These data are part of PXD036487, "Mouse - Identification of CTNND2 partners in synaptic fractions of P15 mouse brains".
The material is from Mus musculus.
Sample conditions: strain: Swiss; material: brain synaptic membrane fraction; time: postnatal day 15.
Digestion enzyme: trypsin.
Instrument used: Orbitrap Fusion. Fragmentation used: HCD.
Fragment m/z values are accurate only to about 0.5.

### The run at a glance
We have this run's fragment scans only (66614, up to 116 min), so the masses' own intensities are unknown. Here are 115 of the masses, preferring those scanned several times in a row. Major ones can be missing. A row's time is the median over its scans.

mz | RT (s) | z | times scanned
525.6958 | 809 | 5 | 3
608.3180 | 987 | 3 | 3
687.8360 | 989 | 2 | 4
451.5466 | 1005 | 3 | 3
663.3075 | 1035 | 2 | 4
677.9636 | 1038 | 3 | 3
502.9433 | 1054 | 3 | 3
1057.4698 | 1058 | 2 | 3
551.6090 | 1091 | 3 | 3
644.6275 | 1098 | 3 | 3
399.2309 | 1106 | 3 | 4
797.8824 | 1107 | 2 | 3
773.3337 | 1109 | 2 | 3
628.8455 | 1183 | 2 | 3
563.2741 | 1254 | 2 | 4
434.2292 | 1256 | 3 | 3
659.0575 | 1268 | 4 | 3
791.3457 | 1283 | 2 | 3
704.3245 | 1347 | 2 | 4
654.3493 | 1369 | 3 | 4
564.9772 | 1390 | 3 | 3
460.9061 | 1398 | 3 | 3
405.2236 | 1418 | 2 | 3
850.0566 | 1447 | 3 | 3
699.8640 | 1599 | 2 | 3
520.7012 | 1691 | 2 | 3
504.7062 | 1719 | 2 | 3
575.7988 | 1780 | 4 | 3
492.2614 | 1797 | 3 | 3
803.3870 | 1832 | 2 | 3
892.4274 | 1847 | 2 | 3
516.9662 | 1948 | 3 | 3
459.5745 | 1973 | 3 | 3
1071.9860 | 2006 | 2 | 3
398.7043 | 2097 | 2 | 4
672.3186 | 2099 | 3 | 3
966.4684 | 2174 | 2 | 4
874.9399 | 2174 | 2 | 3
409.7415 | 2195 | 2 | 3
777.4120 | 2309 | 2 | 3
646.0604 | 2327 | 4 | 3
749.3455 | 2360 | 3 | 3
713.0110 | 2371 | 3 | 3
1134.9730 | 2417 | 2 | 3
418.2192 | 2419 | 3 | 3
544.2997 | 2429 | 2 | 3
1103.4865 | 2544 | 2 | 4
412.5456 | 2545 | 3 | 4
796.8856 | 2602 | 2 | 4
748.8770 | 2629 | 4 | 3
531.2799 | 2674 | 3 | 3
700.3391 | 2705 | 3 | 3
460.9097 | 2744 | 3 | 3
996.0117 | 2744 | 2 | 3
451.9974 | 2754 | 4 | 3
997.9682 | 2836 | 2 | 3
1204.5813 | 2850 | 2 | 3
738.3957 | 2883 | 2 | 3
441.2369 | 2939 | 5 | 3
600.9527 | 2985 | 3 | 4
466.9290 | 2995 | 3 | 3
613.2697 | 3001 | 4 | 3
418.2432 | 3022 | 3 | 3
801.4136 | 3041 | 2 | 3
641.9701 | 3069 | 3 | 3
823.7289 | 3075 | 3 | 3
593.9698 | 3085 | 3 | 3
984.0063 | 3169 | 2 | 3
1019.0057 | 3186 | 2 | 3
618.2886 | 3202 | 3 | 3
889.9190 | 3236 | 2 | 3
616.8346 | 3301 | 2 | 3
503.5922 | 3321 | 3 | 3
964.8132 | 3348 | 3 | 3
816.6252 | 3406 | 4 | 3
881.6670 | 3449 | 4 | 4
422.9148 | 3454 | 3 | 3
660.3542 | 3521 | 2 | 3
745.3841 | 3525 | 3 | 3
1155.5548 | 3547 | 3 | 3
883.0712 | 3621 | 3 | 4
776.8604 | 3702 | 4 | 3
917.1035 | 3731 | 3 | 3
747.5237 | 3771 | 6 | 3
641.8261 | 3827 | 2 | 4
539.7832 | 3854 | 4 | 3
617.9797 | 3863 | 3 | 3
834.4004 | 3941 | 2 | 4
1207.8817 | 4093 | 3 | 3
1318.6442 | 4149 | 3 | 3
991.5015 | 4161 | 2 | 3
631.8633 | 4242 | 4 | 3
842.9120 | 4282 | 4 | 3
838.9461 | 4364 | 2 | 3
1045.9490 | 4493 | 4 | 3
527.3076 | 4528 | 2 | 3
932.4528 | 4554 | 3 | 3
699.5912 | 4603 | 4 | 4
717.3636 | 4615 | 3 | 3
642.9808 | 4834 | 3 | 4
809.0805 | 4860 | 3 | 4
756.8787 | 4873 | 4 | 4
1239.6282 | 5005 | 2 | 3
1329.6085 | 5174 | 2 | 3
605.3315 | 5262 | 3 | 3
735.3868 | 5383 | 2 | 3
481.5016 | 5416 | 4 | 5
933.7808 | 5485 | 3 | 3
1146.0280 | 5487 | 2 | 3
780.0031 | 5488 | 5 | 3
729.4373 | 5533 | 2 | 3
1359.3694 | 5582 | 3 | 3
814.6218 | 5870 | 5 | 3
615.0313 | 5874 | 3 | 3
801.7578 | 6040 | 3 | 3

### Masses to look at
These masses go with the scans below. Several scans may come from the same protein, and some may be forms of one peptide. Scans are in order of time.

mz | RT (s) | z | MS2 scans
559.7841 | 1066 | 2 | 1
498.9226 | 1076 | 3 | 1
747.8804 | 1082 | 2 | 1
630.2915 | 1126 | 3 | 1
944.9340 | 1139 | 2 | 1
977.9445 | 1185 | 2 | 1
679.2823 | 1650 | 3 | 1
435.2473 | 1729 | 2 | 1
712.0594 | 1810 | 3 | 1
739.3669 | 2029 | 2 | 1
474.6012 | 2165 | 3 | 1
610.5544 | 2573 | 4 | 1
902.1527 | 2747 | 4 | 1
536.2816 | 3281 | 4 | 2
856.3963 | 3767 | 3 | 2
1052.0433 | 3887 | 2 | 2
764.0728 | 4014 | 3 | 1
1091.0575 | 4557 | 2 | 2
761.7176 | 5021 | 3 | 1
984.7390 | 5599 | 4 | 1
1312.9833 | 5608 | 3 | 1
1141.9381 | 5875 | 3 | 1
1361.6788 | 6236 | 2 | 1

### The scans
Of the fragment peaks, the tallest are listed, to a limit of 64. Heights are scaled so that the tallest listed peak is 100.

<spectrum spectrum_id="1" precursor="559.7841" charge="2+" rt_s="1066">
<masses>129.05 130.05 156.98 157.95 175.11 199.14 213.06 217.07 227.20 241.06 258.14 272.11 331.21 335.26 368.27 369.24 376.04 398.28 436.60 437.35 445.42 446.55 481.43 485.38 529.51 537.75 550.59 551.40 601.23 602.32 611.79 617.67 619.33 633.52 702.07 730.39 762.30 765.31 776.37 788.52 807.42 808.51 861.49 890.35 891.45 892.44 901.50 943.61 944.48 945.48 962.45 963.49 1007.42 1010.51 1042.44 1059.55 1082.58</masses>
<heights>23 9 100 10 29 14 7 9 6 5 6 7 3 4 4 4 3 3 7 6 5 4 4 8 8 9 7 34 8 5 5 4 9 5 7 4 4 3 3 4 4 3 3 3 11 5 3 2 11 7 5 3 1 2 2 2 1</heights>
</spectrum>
Peak annotations: 175.11 y1+; 730.39 y6+; 861.49 y7+; 962.45 y8+; 258.14 b2+; 619.33 b5+; 944.48 b8+; 156.98 y1-H2O+; 272.11 y2-H2O+; 241.06 b2-NH3+; 129.05 a1+; 601.23 y5+ or b5-H2O+; 963.49 y8+ 13C
Best hit: RTMETPLDR
Confidence in the match: 0.99
Protein: Protocadherin 9 (Pcdh9, F8VPK8)

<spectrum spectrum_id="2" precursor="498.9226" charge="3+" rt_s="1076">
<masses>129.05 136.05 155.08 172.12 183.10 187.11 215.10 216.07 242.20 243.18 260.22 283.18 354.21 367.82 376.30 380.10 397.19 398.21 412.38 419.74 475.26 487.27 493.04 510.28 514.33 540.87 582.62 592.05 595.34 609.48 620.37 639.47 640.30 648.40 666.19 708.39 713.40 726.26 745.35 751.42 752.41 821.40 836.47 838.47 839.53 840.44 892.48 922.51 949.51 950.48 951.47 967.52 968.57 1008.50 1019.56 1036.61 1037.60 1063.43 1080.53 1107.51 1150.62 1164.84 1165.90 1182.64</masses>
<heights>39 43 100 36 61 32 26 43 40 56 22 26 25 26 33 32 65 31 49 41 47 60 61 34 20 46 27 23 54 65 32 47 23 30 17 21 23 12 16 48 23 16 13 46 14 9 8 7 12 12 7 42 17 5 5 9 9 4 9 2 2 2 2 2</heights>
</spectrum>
Peak annotations: 260.22 y2+; 397.19 y3+; 751.42 y6+; 376.30 y6++; 838.47 y7+; 419.74 y7++; 967.52 y8+; 1080.53 y9+; 540.87 y9++; 648.40 y12++; 242.20 y2-H2O+; 821.40 y7-NH3+; 949.51 y8-H2O+; 950.48 y8-NH3+; 1063.43 y9-NH3+; 510.28 b6-H2O+; 412.38 b9-H2O++; 609.48 b12-H2O++; 172.12 a2+; 493.04 precursor-H2O+++; 752.41 y6+ 13C; 839.53 y7+ 13C; 968.57 y8+ 13C
Best hit: QAGGTIESPKEHQL
Confidence in the match: 0.99
Protein: Protocadherin 9 (Pcdh9, F8VPK8)

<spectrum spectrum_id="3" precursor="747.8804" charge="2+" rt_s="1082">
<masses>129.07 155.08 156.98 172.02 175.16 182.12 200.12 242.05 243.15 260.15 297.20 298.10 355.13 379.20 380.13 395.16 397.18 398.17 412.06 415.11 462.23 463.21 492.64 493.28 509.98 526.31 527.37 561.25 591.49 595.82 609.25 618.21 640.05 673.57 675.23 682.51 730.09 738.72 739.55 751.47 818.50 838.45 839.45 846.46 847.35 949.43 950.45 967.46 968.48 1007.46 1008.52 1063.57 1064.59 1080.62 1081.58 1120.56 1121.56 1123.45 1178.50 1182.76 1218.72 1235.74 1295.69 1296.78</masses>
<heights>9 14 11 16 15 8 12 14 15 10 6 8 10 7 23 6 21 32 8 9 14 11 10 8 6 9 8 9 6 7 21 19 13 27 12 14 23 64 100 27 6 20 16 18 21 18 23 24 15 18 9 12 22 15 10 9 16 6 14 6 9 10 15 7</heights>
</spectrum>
The same neutral mass as scan 2, at another charge and at about the same time. The peaks in common include scan 2's y2+, y6+, y7+, y8+ and y9+.
Peak annotations: 260.15 y2+; 526.31 y4+; 751.47 y6+; 838.45 y7+; 967.46 y8+; 1080.62 y9+; 591.49 y10++; 1295.69 y12+; 200.12 b2+; 415.11 b5+; 1235.74 b12+; 682.51 b13++; 243.15 y2-NH3+; 379.20 y3-H2O+; 950.45 y8-NH3+; 1063.57 y9-NH3+; 182.12 b2-H2O+; 297.20 b4-NH3+; 398.17 b5-NH3+; 397.18 b5-H2O+ or y3+; 738.72 precursor-H2O++; 968.48 y8+ 13C; 1296.78 y12+ 13C
Best hit: QAGGTIESPKEHQL
Confidence in the match: 0.99
Protein: Protocadherin 9 (Pcdh9, F8VPK8)

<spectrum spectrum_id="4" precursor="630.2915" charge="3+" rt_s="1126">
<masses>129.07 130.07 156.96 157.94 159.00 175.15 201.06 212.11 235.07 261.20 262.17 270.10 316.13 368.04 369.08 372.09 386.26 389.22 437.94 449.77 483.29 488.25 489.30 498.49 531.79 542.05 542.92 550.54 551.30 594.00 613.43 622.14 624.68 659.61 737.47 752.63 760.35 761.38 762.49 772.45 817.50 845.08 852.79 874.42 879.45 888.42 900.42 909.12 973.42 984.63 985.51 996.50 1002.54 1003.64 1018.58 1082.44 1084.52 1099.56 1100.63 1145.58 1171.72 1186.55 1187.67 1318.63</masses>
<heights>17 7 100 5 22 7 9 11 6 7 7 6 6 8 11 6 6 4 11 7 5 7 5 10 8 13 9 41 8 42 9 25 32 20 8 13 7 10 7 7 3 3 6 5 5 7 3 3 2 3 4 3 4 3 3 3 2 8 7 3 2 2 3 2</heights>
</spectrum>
Peak annotations: 261.20 y2+; 389.22 y3+; 760.35 y6+; 888.42 y7+; 1002.54 y8+; 1099.56 y9+; 550.54 y9++; 1186.55 y10+; 594.00 y10++; 659.61 y11++; 752.63 y12++; 386.26 b4+; 613.43 y5-H2O+; 985.51 y8-NH3+; 368.04 b4-H2O+; 369.08 b4-NH3+; 129.07 y1-H2O+ or b3++; 624.68 precursor-H2O+++; 159.00 imm. W; 1003.64 y8+ 13C; 1100.63 y9+ 13C
Best hit: QGAEWMSPNQENKQNK
Confidence in the match: 0.99
Protein: Protocadherin 9 (Pcdh9, F8VPK8)

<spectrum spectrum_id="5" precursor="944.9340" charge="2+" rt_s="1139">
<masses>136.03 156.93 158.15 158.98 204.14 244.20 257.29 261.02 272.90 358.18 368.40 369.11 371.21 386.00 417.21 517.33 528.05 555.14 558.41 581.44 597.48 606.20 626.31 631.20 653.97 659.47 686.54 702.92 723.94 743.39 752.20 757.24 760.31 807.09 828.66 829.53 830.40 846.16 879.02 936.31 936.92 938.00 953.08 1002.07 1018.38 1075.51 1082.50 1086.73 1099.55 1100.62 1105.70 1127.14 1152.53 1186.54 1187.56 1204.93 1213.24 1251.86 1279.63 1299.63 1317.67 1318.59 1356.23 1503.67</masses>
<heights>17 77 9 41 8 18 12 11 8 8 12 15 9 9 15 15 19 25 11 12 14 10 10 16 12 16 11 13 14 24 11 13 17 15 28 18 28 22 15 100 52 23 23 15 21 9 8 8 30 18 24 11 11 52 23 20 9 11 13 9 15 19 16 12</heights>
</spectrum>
Same neutral mass as scan 4, in a different charge state and at about the same time. Shared peaks include that scan's b4+, y2+, y6+, y9+, y10+ and y11++.
Peak annotations: 261.02 y2+; 517.33 y4+; 631.20 y5+; 760.31 y6+; 1099.55 y9+; 1186.54 y10+; 1317.67 y11+; 659.47 y11++; 1503.67 y12+; 257.29 b3+; 386.00 b4+; 371.21 y3-H2O+; 1082.50 y9-NH3+; 1299.63 y11-H2O+; 369.11 b4-NH3+; 555.14 b5-NH3+; 358.18 a4+; 743.39 y6-NH3+ or y12-H2O++; 936.31 precursor-H2O++; 936.92 precursor-NH3++; 158.98 imm. W; 1100.62 y9+ 13C; 1187.56 y10+ 13C
Best hit: QGAEWMSPNQENKQNK
Confidence in the match: 0.99
Protein: Protocadherin 9 (Pcdh9, F8VPK8)

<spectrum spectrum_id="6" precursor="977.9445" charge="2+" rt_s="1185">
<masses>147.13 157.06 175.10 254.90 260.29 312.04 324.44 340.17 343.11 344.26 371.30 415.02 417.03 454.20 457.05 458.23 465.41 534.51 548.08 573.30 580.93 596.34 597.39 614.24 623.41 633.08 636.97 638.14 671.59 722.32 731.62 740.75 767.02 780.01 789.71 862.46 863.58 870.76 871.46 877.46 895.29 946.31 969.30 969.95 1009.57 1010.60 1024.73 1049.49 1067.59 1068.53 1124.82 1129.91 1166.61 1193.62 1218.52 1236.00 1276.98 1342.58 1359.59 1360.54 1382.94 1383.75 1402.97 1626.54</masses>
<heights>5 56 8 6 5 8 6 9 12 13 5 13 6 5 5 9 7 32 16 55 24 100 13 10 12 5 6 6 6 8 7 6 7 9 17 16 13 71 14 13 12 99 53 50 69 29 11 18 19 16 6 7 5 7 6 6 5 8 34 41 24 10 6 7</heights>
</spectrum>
Peak annotations: 175.10 y1+; 596.34 y6+; 457.05 y9++; 1009.57 y10+; 458.23 b4+; 573.30 b5+; 946.31 b9+; 1359.59 b13+; 157.06 y1-H2O+; 1193.62 y12-H2O+; 1342.58 b13-NH3+; 969.30 precursor-H2O++; 597.39 y6+ 13C; 1010.60 y10+ 13C
Best hit: RTEADGNSDPNSDGPLGPR
Confidence in the match: 0.90
Protein: Protocadherin 9 (Pcdh9, F8VPK8)

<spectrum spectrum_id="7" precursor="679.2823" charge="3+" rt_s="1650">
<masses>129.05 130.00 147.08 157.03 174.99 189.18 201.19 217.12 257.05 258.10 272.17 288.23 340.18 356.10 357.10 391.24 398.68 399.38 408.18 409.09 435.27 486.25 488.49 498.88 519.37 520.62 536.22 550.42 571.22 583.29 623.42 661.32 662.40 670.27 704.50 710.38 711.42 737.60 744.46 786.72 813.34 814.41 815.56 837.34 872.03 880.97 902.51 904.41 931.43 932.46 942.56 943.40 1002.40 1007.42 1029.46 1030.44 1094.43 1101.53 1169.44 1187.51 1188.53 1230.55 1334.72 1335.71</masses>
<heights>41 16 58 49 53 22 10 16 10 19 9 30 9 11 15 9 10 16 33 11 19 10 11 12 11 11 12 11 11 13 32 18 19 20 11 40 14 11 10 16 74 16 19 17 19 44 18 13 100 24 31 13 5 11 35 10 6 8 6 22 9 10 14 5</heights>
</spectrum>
Peak annotations: 147.08 y1+; 408.18 y4+; 536.22 y5+; 623.42 y6+; 710.38 y7+; 813.34 y8+; 942.56 y9+; 1029.46 y10+; 1187.51 y12+; 1334.72 y13+; 837.34 y16++; 880.97 y17++; 931.43 y18++; 174.99 b2+; 1007.42 b10+; 1094.43 b11+; 129.05 y1-H2O+; 391.24 y4-NH3+; 1169.44 y12-H2O+; 157.03 b2-H2O+; 258.10 b3-H2O+; 872.03 b18++ or y17-H2O++; 409.09 y4+ 13C; 711.42 y7+ 13C; 814.41 y8+ 13C; 943.40 y9+ 13C; 1030.44 y10+ 13C; 1188.53 y12+ 13C; 1335.71 y13+ 13C
Best hit: SSTSSDHFSASECSSQGGFK
Confidence in the match: 0.99
Protein: Protocadherin 9 (Pcdh9, F8VPK8)

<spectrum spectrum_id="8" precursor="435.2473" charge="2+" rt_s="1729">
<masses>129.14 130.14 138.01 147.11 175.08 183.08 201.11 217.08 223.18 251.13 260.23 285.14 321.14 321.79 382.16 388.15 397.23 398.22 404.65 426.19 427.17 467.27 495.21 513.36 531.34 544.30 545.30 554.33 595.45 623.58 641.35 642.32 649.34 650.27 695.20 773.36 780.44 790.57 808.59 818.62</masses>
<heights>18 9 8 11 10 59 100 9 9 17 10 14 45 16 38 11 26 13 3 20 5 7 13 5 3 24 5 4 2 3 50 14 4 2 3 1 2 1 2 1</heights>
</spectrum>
Peak annotations: 147.11 y1+; 260.23 y2+; 397.23 y3+; 544.30 y4+; 641.35 y5+; 321.14 y5++; 129.14 y1-H2O+; 201.11 a2+; 426.19 precursor-H2O++; 545.30 y4+ 13C; 642.32 y5+ 13C
Best hit: EVPFHLK
Confidence in the match: 0.99
Protein: Protocadherin 9 (Pcdh9, F8VPK8)

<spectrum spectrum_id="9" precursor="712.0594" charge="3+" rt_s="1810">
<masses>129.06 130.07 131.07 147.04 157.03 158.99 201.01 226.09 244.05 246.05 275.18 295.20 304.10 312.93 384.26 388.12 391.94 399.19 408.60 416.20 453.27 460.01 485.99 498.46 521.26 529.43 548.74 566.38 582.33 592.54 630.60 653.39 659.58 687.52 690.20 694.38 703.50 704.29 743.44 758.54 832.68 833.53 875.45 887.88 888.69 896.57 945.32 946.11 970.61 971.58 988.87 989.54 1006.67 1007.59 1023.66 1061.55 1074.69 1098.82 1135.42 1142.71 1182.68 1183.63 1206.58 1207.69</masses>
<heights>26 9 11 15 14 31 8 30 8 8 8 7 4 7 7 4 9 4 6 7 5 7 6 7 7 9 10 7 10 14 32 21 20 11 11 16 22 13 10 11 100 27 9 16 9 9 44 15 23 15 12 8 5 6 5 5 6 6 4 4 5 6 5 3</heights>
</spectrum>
Peak annotations: 147.04 y1+; 275.18 y2+; 758.54 y7+; 970.61 y9+; 485.99 y9++; 1098.82 y10+; 832.68 y15++; 896.57 y16++; 945.32 y17++; 630.60 y17+++; 988.87 y18++; 659.58 y18+++; 158.99 b2+; 246.05 b3+; 129.06 y1-H2O+; 131.07 a2+; 971.58 y9+ 13C
Best hit: SASPQPAFHLKPDTPVSVKK
Confidence in the match: 0.99
Protein: Protocadherin 9 (Pcdh9, F8VPK8)

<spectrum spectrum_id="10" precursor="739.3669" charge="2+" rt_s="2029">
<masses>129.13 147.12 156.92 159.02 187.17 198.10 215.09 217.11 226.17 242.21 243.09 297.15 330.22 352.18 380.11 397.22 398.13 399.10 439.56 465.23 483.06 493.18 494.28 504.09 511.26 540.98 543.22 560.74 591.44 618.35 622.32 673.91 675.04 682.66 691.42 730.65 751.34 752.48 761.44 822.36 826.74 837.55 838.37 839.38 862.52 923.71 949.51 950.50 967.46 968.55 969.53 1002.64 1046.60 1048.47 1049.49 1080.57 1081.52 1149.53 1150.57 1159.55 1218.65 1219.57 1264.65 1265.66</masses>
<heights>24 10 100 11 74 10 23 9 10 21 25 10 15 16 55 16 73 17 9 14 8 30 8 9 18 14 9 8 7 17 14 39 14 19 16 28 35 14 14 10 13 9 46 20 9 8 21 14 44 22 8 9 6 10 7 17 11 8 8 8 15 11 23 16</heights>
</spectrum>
Compared with scan 2, the neutral mass is about 17.03 Da lighter. The peaks in common include scan 2's y3+, y6+, y7+, y8+, y9+ and y9++.
Peak annotations: 397.22 y3+; 751.34 y6+; 838.37 y7+; 967.46 y8+; 1080.57 y9+; 540.98 y9++; 591.44 y10++; 297.15 b4+; 398.13 b5+; 511.26 b6+; 1218.65 b12+; 673.91 b13++; 242.21 y2-H2O+; 243.09 y2-NH3+; 380.11 b5-H2O+; 493.18 b6-H2O+; 622.32 b7-H2O+; 399.10 b5+ 13C; 752.48 y6+ 13C; 839.38 y7+ 13C; 968.55 y8+ 13C; 1219.57 b12+ 13C
Best hit: [Gln->pyro-Glu]-QAGGTIESPKEHQL
Confidence in the match: 0.99
Protein: Protocadherin 9 (Pcdh9, F8VPK8)

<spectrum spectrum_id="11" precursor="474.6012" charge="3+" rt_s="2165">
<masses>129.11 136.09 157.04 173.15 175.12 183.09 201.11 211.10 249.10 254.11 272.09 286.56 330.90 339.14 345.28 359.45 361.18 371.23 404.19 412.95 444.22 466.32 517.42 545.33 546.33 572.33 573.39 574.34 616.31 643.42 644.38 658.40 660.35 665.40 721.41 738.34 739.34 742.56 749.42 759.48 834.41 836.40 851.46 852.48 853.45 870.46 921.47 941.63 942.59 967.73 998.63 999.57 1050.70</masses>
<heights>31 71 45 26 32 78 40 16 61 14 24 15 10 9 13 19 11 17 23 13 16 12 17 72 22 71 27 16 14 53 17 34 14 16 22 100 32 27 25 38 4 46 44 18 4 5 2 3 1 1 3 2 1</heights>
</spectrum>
Peak annotations: 175.12 y1+; 404.19 y3+; 572.33 y5+; 643.42 y6+; 742.56 y7+; 870.46 y8+; 941.63 y9+; 998.63 y10+; 157.04 y1-H2O+; 249.10 a2+; 136.09 imm. Y; 644.38 y6+ 13C; 942.59 y9+ 13C; 999.57 y10+ 13C
Best hit: YIFGAQVAPATKR
Confidence in the match: 0.99
Protein: Protocadherin 9 (Pcdh9, F8VPK8)

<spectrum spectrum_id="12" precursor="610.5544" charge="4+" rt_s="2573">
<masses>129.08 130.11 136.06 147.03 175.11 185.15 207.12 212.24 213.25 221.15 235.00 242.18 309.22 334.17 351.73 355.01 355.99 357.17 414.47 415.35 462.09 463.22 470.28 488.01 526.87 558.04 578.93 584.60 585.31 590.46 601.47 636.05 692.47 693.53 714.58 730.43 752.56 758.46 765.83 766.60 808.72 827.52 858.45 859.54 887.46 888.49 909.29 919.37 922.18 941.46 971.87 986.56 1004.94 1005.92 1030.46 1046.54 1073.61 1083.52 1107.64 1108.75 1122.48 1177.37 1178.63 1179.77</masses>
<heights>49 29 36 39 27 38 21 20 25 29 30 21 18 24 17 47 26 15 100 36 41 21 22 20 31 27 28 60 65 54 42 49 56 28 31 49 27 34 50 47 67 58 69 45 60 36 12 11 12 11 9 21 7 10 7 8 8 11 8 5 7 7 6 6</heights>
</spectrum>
Peak annotations: no assignments
Best hit: no peptide assigned

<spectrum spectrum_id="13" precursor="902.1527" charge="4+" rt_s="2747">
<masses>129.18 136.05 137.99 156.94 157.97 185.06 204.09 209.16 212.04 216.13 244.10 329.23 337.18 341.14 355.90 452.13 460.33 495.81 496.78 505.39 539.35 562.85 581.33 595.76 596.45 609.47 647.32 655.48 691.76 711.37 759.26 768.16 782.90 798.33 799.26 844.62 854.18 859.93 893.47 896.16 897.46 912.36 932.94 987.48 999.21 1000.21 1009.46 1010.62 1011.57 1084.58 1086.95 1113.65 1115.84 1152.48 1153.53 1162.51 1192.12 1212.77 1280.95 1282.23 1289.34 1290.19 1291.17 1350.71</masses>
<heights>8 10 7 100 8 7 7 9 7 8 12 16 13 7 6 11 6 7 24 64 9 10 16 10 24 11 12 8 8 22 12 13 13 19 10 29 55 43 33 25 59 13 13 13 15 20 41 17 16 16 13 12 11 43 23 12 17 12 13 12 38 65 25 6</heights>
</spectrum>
Peak annotations: 329.23 y3+; 539.35 y5+; 596.45 y6+; 711.37 y7+; 798.33 y8+; 912.36 y9+; 1009.46 y10+; 505.39 y10++; 562.85 y11++; 691.76 y14++; 1282.23 y25-H2O++; 209.16 b2-NH3+; 337.18 b3-NH3+; 452.13 b4-NH3+; 1289.34 b23-H2O++; 897.46 precursor-H2O++++; 136.05 imm. Y; 799.26 y8+ 13C; 1010.62 y10+ 13C
Best hit: QPQDEFYDQASPDKRTEADGNSDPNSDGPLGPR via the M+2 peak
Confidence in the match: 0.90
Protein: Protocadherin 9 (Pcdh9, F8VPK8)

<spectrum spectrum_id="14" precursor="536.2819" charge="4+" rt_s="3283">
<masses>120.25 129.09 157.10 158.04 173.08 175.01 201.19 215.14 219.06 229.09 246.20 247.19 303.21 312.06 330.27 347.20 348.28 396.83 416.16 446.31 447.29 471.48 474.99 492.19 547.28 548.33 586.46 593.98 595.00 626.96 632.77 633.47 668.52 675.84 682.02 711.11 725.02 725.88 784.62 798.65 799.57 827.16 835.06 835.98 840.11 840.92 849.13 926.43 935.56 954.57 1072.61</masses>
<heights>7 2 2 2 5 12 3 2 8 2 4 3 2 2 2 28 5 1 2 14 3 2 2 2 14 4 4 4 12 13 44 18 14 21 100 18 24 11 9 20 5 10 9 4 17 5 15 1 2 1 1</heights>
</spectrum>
Peak annotations: 175.01 y1+; 246.20 y2+; 347.20 y3+; 446.31 y4+; 547.28 y5+; 954.57 y8+; 632.77 y15+++; 682.02 y16+++; 668.52 b10++; 725.02 b11++; 798.65 b12++; 849.13 b13++; 157.10 y1-H2O+; 158.04 y1-NH3+; 330.27 y3-NH3+; 840.11 b13-H2O++; 219.06 a2+; 595.00 b9++ or y14+++; 120.25 imm. F; 447.29 y4+ 13C; 548.33 y5+ 13C
Best hit: VFNREEQERFIFTVTAR
Confidence in the match: 0.99
Protein: Protocadherin 9 (Pcdh9, F8VPK8)

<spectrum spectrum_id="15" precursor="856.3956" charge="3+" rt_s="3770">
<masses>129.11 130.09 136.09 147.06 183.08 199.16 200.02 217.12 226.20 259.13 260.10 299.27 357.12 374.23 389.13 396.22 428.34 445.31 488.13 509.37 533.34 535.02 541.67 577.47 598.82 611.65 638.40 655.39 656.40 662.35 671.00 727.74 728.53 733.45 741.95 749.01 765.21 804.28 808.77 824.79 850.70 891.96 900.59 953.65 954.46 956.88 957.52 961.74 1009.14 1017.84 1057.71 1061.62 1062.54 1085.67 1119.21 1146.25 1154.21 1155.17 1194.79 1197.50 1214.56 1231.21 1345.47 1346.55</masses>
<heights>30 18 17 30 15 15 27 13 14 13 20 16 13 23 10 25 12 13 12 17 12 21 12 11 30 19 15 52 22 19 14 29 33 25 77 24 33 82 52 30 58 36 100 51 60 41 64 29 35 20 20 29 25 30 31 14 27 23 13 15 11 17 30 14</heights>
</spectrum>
Peak annotations: 147.06 y1+; 260.10 y2+; 374.23 y3+; 445.31 y4+; 655.39 y6+; 954.46 y9+; 1085.67 y10+; 953.65 y18++; 1017.84 y19++; 765.21 y22+++; 1345.47 b13+; 741.95 b14++; 900.59 b17++; 956.88 b18++; 129.11 y1-H2O+; 1009.14 y19-H2O++; 638.40 b18+++ or y6-NH3+; 850.70 precursor-H2O+++; 136.09 imm. Y; 656.40 y6+ 13C; 1346.55 b13+ 13C
Best hit: [Gln->pyro-Glu]-QYGSNEGHFNNGGHMADIPLANLK
Confidence in the match: 0.99
Protein: Protocadherin 9 (Pcdh9, F8VPK8)

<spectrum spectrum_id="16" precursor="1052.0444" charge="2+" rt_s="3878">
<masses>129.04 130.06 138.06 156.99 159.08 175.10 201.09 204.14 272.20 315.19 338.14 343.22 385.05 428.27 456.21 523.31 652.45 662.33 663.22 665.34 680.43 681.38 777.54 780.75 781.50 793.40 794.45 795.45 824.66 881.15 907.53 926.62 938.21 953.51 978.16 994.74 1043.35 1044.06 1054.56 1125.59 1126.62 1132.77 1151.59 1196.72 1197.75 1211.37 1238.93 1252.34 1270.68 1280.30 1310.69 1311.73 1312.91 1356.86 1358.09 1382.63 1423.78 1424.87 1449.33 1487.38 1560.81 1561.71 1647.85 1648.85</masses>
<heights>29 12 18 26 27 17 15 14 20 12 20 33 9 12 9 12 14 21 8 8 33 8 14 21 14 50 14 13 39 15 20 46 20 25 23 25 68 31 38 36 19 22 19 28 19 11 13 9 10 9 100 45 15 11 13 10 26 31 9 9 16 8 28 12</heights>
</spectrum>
Peak annotations: 175.10 y1+; 338.14 y2+; 795.45 y7+; 953.51 y9+; 1054.56 y10+; 1125.59 y11+; 1196.72 y12+; 1310.69 y13+; 1423.78 y14+; 1560.81 y15+; 1647.85 y16+; 824.66 y16++; 881.15 y17++; 938.21 y18++; 994.74 y19++; 343.22 b3+; 456.21 b4+; 680.43 b6+; 793.40 b7+; 907.53 b8+; 662.33 b6-H2O+; 201.09 a2+; 315.19 a3+; 428.27 a4+; 777.54 b16++ or y7-H2O+; 1043.35 precursor-H2O++; 681.38 b6+ 13C; 794.45 b7+ 13C; 1126.62 y11+ 13C; 1197.75 y12+ 13C; 1311.73 y13+ 13C; 1561.71 y15+ 13C
Best hit: DLNISHINAATGTSASLVYR
Confidence in the match: 0.99
Protein: Protocadherin 9 (Pcdh9, F8VPK8)

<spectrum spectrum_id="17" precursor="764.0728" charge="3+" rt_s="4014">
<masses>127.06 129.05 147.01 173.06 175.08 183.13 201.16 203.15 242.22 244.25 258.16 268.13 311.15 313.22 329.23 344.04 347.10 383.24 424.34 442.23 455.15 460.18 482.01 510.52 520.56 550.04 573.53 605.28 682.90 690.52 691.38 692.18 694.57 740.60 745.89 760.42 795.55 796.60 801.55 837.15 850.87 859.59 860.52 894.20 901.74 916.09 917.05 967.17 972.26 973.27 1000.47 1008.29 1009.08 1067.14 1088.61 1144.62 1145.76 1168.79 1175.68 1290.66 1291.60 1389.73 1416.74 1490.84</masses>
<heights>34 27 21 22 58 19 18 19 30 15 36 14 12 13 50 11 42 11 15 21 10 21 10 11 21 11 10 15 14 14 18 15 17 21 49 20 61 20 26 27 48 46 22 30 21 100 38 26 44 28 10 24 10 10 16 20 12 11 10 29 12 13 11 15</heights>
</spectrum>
Peak annotations: 760.42 y6+; 1088.61 y9+; 1290.66 y11+; 1389.73 y12+; 1490.84 y13+; 745.89 y13++; 795.55 y14++; 859.59 y15++; 916.09 y16++; 972.26 y17++; 1008.29 y18++; 175.08 b2+; 347.10 b4+; 460.18 b5+; 1000.47 b10+; 129.05 y1-H2O+; 258.16 b3-H2O+; 329.23 b4-H2O+; 442.23 b5-H2O+; 147.01 y1+ or a2+; 573.53 y15+++ or b6+; 1291.60 y11+ 13C
Best hit: SSTAILQVTVSDVNDNRPVFK
Confidence in the match: 0.99
Protein: Protocadherin 9 (Pcdh9, F8VPK8)

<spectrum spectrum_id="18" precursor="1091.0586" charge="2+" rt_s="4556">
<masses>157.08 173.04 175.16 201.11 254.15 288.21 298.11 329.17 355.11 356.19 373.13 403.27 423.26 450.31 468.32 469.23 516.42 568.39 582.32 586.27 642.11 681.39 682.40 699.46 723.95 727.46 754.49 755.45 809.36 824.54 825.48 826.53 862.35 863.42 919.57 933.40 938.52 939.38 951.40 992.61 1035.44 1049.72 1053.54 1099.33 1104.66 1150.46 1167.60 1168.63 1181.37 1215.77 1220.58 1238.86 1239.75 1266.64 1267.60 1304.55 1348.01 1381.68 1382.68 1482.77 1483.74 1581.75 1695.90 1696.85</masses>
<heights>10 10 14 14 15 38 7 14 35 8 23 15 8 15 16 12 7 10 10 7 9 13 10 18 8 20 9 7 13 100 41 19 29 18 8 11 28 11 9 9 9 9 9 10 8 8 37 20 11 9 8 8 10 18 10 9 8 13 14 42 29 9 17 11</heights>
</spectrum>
Peak annotations: 175.16 y1+; 288.21 y2+; 403.27 y3+; 516.42 y4+; 727.46 y6+; 824.54 y7+; 938.52 y8+; 1053.54 y9+; 1167.60 y10+; 1266.64 y11+; 1381.68 y12+; 1482.77 y13+; 1581.75 y14+; 1695.90 y15+; 173.04 b2+; 373.13 b4+; 699.46 b7+; 157.08 y1-H2O+; 1150.46 y10-NH3+; 254.15 b3-H2O+; 355.11 b4-H2O+; 468.32 b5-H2O+; 582.32 b6-H2O+; 681.39 b7-H2O+; 356.19 b4-H2O+ 13C; 825.48 y7+ 13C; 939.38 y8+ 13C; 1168.63 y10+ 13C; 1267.60 y11+ 13C; 1382.68 y12+ 13C; 1483.74 y13+ 13C; 1696.85 y15+ 13C
Best hit: ATVTINVTDVNDNPPNIDLR
Confidence in the match: 0.99
Protein: Protocadherin 9 (Pcdh9, F8VPK8)

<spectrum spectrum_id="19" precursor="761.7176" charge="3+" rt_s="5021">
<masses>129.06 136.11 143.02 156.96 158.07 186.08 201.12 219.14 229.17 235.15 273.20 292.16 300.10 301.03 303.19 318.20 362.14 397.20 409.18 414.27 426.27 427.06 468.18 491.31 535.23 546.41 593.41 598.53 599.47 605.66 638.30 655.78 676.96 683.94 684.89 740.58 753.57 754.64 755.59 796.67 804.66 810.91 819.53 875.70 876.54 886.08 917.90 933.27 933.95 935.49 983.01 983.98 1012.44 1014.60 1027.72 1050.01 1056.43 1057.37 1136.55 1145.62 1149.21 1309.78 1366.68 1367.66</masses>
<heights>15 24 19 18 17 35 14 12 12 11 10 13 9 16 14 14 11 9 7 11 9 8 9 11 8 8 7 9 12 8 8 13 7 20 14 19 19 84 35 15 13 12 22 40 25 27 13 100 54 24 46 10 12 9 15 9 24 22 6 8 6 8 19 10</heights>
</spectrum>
Peak annotations: 303.19 y2+; 1027.72 y8+; 1309.78 y11+; 1366.68 y12+; 683.94 y12++; 740.58 y13++; 804.66 y14++; 886.08 y15++; 935.49 y16++; 1050.01 y18++; 186.08 b2+; 301.03 b3+; 414.27 b4+; 593.41 b11++; 819.53 b15++; 933.27 b17++; 129.06 y1-H2O+; 983.01 y17-H2O++; 273.20 a3+; 397.20 b4-NH3+ or y6++; 655.78 y11++ or y17-H2O+++; 136.11 imm. Y; 1367.66 y12+ 13C
Best hit: NADIVYQLGPNASFFDLDRK
Confidence in the match: 0.99
Protein: Protocadherin 9 (Pcdh9, F8VPK8)

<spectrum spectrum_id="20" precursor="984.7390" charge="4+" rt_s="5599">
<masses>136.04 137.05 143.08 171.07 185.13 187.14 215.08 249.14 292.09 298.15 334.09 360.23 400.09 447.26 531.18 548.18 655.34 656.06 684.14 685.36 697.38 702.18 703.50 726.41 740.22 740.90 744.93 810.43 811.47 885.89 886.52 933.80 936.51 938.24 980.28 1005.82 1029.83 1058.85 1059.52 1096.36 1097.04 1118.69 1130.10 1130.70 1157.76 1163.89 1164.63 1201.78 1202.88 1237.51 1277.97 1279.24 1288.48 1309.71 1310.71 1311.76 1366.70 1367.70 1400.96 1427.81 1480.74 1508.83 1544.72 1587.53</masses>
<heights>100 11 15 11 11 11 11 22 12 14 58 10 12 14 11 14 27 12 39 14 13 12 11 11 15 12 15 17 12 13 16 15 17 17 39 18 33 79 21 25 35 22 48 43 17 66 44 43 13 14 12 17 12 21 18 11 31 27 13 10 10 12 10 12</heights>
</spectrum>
Peak annotations: 531.18 y4+; 1309.71 y11+; 655.34 y11++; 1366.70 y12+; 684.14 y12++; 885.89 y15++; 1277.97 y23++; 1029.83 y28+++; 1587.53 y29++; 1058.85 y29+++; 1096.36 y30+++; 1130.10 y31+++; 1163.89 y32+++; 171.07 b2+; 334.09 b3+; 447.26 b4+; 548.18 b5+; 1164.63 b22++; 1118.69 b11-H2O+; 143.08 a2+; 980.28 precursor-H2O++++; 136.04 imm. Y; 1310.71 y11+ 13C; 1367.70 y12+ 13C
Best hit: GLYLTTISATDEDSGKNADIVYQLGPNASFFDLDRK via the M+1 peak
Confidence in the match: 0.85
Protein: Protocadherin 9 (Pcdh9, F8VPK8)

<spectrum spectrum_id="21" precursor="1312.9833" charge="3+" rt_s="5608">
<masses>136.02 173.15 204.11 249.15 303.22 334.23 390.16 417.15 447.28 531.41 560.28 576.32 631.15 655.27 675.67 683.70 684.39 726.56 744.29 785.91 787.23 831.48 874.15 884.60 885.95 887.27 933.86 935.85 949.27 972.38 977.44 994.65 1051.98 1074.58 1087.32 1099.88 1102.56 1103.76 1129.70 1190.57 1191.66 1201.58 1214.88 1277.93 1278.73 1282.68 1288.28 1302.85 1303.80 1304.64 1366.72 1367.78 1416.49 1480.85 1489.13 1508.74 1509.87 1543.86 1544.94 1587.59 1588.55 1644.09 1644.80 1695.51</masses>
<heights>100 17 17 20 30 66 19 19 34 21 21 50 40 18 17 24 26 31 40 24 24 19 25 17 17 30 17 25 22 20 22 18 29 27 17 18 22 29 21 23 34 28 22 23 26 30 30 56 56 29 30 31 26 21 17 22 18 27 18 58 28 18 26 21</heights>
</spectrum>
Peak annotations: 303.22 y2+; 531.41 y4+; 655.27 y11++; 1366.72 y12+; 885.95 y15++; 935.85 y16++; 933.86 y25+++; 972.38 y26+++; 1543.86 y28++; 1587.59 y29++; 1644.09 y30++; 1201.58 y33+++; 334.23 b3+; 447.28 b4+; 977.44 b19++; 831.48 b8-H2O+; 136.02 imm. Y; 1367.78 y12+ 13C
Best hit: GLYLTTISATDEDSGKNADIVYQLGPNASFFDLDRK via the M+2 peak
Confidence in the match: 0.50
Other possibilities: GLYLTTISATDEDSGKN[Deamidated]ADIVYQLGPNASFFDLDRK via the M+1 peak (0.35)
Protein: Protocadherin 9 (Pcdh9, F8VPK8)

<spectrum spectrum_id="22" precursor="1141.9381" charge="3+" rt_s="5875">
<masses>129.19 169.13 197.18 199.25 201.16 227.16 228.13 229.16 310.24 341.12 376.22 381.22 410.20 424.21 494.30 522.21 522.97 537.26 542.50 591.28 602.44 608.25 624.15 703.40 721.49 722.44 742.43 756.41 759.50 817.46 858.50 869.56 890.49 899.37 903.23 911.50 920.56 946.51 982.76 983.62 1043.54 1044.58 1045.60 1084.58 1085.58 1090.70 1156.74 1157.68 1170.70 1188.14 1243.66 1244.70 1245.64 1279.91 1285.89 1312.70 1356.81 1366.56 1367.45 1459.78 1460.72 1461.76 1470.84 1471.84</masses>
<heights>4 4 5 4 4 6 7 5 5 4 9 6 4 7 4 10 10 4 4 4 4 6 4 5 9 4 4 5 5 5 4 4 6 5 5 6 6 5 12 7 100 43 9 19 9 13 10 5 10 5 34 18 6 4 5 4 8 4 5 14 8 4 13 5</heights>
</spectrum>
Peak annotations: 376.22 y3+; 602.44 y5+; 703.40 y6+; 817.46 y7+; 946.51 y8+; 1043.54 y9+; 522.21 y9++; 1156.74 y10+; 1243.66 y11+; 1356.81 y12+; 1470.84 y13+; 890.49 y16++; 982.76 y18++; 227.16 b2+; 899.37 b8+; 1084.58 b10+; 1312.70 b12+; 1459.78 b13+; 920.56 b17++; 1090.70 b20++; 721.49 b13-H2O++; 911.50 b17-H2O++; 199.25 a2+; 1044.58 y9+ 13C; 1085.58 b10+ 13C; 1157.68 y10+ 13C; 1244.70 y11+ 13C; 1460.72 b13+ 13C; 1471.84 y13+ 13C
Best hit: IIVKDTNDNAPMFPSPVINISIPENTLINSR via the M+1 peak
Confidence in the match: 0.99
Protein: Protocadherin 9 (Pcdh9, F8VPK8)

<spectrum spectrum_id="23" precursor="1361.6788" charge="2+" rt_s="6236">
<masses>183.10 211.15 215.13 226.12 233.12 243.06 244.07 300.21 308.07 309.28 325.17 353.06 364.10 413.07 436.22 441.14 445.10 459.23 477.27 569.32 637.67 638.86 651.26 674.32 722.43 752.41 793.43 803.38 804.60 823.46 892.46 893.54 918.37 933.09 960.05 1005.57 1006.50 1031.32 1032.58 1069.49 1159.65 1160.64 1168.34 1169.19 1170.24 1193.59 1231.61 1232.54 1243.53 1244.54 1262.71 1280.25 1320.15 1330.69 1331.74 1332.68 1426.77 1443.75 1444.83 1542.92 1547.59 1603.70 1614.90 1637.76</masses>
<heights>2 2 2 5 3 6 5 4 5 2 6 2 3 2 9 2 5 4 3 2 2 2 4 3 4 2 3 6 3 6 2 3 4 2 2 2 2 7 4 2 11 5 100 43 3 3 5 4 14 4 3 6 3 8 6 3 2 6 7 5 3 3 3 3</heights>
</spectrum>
Peak annotations: 674.32 y6+; 803.38 y7+; 918.37 y8+; 1231.61 y11+; 1330.69 y12+; 1443.75 y13+; 722.43 y13++; 1542.92 y14+; 1168.34 y22++; 823.46 b8+; 226.12 y2-H2O+; 1426.77 y13-NH3+; 892.46 b9-H2O+; 893.54 b9-NH3+; 1262.71 b13-NH3+; 1232.54 y11+ 13C; 1331.74 y12+ 13C; 1444.83 y13+ 13C
Best hit: DNGTPPLQSQAAVIVTVLDENDNSPK
Confidence in the match: 0.90
Protein: Protocadherin 9 (Pcdh9, F8VPK8)

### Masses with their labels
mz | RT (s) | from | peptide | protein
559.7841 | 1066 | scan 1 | RTMETPLDR | Pcdh9
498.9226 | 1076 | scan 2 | QAGGTIESPKEHQL | Pcdh9
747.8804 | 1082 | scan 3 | QAGGTIESPKEHQL | Pcdh9
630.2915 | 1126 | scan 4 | QGAEWMSPNQENKQNK | Pcdh9
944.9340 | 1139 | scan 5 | QGAEWMSPNQENKQNK | Pcdh9
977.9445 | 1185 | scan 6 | RTEADGNSDPNSDGPLGPR | Pcdh9
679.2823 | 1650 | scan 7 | SSTSSDHFSASECSSQGGFK | Pcdh9
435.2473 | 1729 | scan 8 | EVPFHLK | Pcdh9
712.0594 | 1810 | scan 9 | SASPQPAFHLKPDTPVSVKK | Pcdh9
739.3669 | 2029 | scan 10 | [Gln->pyro-Glu]-QAGGTIESPKEHQL | Pcdh9
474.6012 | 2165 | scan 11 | YIFGAQVAPATKR | Pcdh9
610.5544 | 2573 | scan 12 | unknown | -
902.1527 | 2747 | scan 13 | QPQDEFYDQASPDKRTEADGNSDPNSDGPLGPR via the M+2 peak | Pcdh9
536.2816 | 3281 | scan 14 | VFNREEQERFIFTVTAR | Pcdh9
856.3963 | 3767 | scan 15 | [Gln->pyro-Glu]-QYGSNEGHFNNGGHMADIPLANLK | Pcdh9
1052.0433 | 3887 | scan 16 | DLNISHINAATGTSASLVYR | Pcdh9
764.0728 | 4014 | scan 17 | SSTAILQVTVSDVNDNRPVFK | Pcdh9
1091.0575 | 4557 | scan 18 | ATVTINVTDVNDNPPNIDLR | Pcdh9
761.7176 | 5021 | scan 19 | NADIVYQLGPNASFFDLDRK | Pcdh9
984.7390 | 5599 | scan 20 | GLYLTTISATDEDSGKNADIVYQLGPNASFFDLDRK via the M+1 peak | Pcdh9
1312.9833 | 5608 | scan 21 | GLYLTTISATDEDSGKNADIVYQLGPNASFFDLDRK via the M+2 peak (uncertain) | Pcdh9
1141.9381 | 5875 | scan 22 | IIVKDTNDNAPMFPSPVINISIPENTLINSR via the M+1 peak | Pcdh9
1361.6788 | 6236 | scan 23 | DNGTPPLQSQAAVIVTVLDENDNSPK | Pcdh9

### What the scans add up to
- Scans 1, 2, 3, 4, 5, 6, 7, 8, 9, 10, 11, 13, 14, 15, 16, 17, 18, 19, 20, 21, 22 and 23: 18 peptides of Protocadherin 9 (Pcdh9, F8VPK8). These scans cover residues 46-65, 130-160, 233-253, 289-301, 342-361, 406-412, 485-520, 529-571, 790-798, 852-867, 941-960, 984-1003, 1088-1120, 1197-1220 and 1224-1237 of its 1237 residues.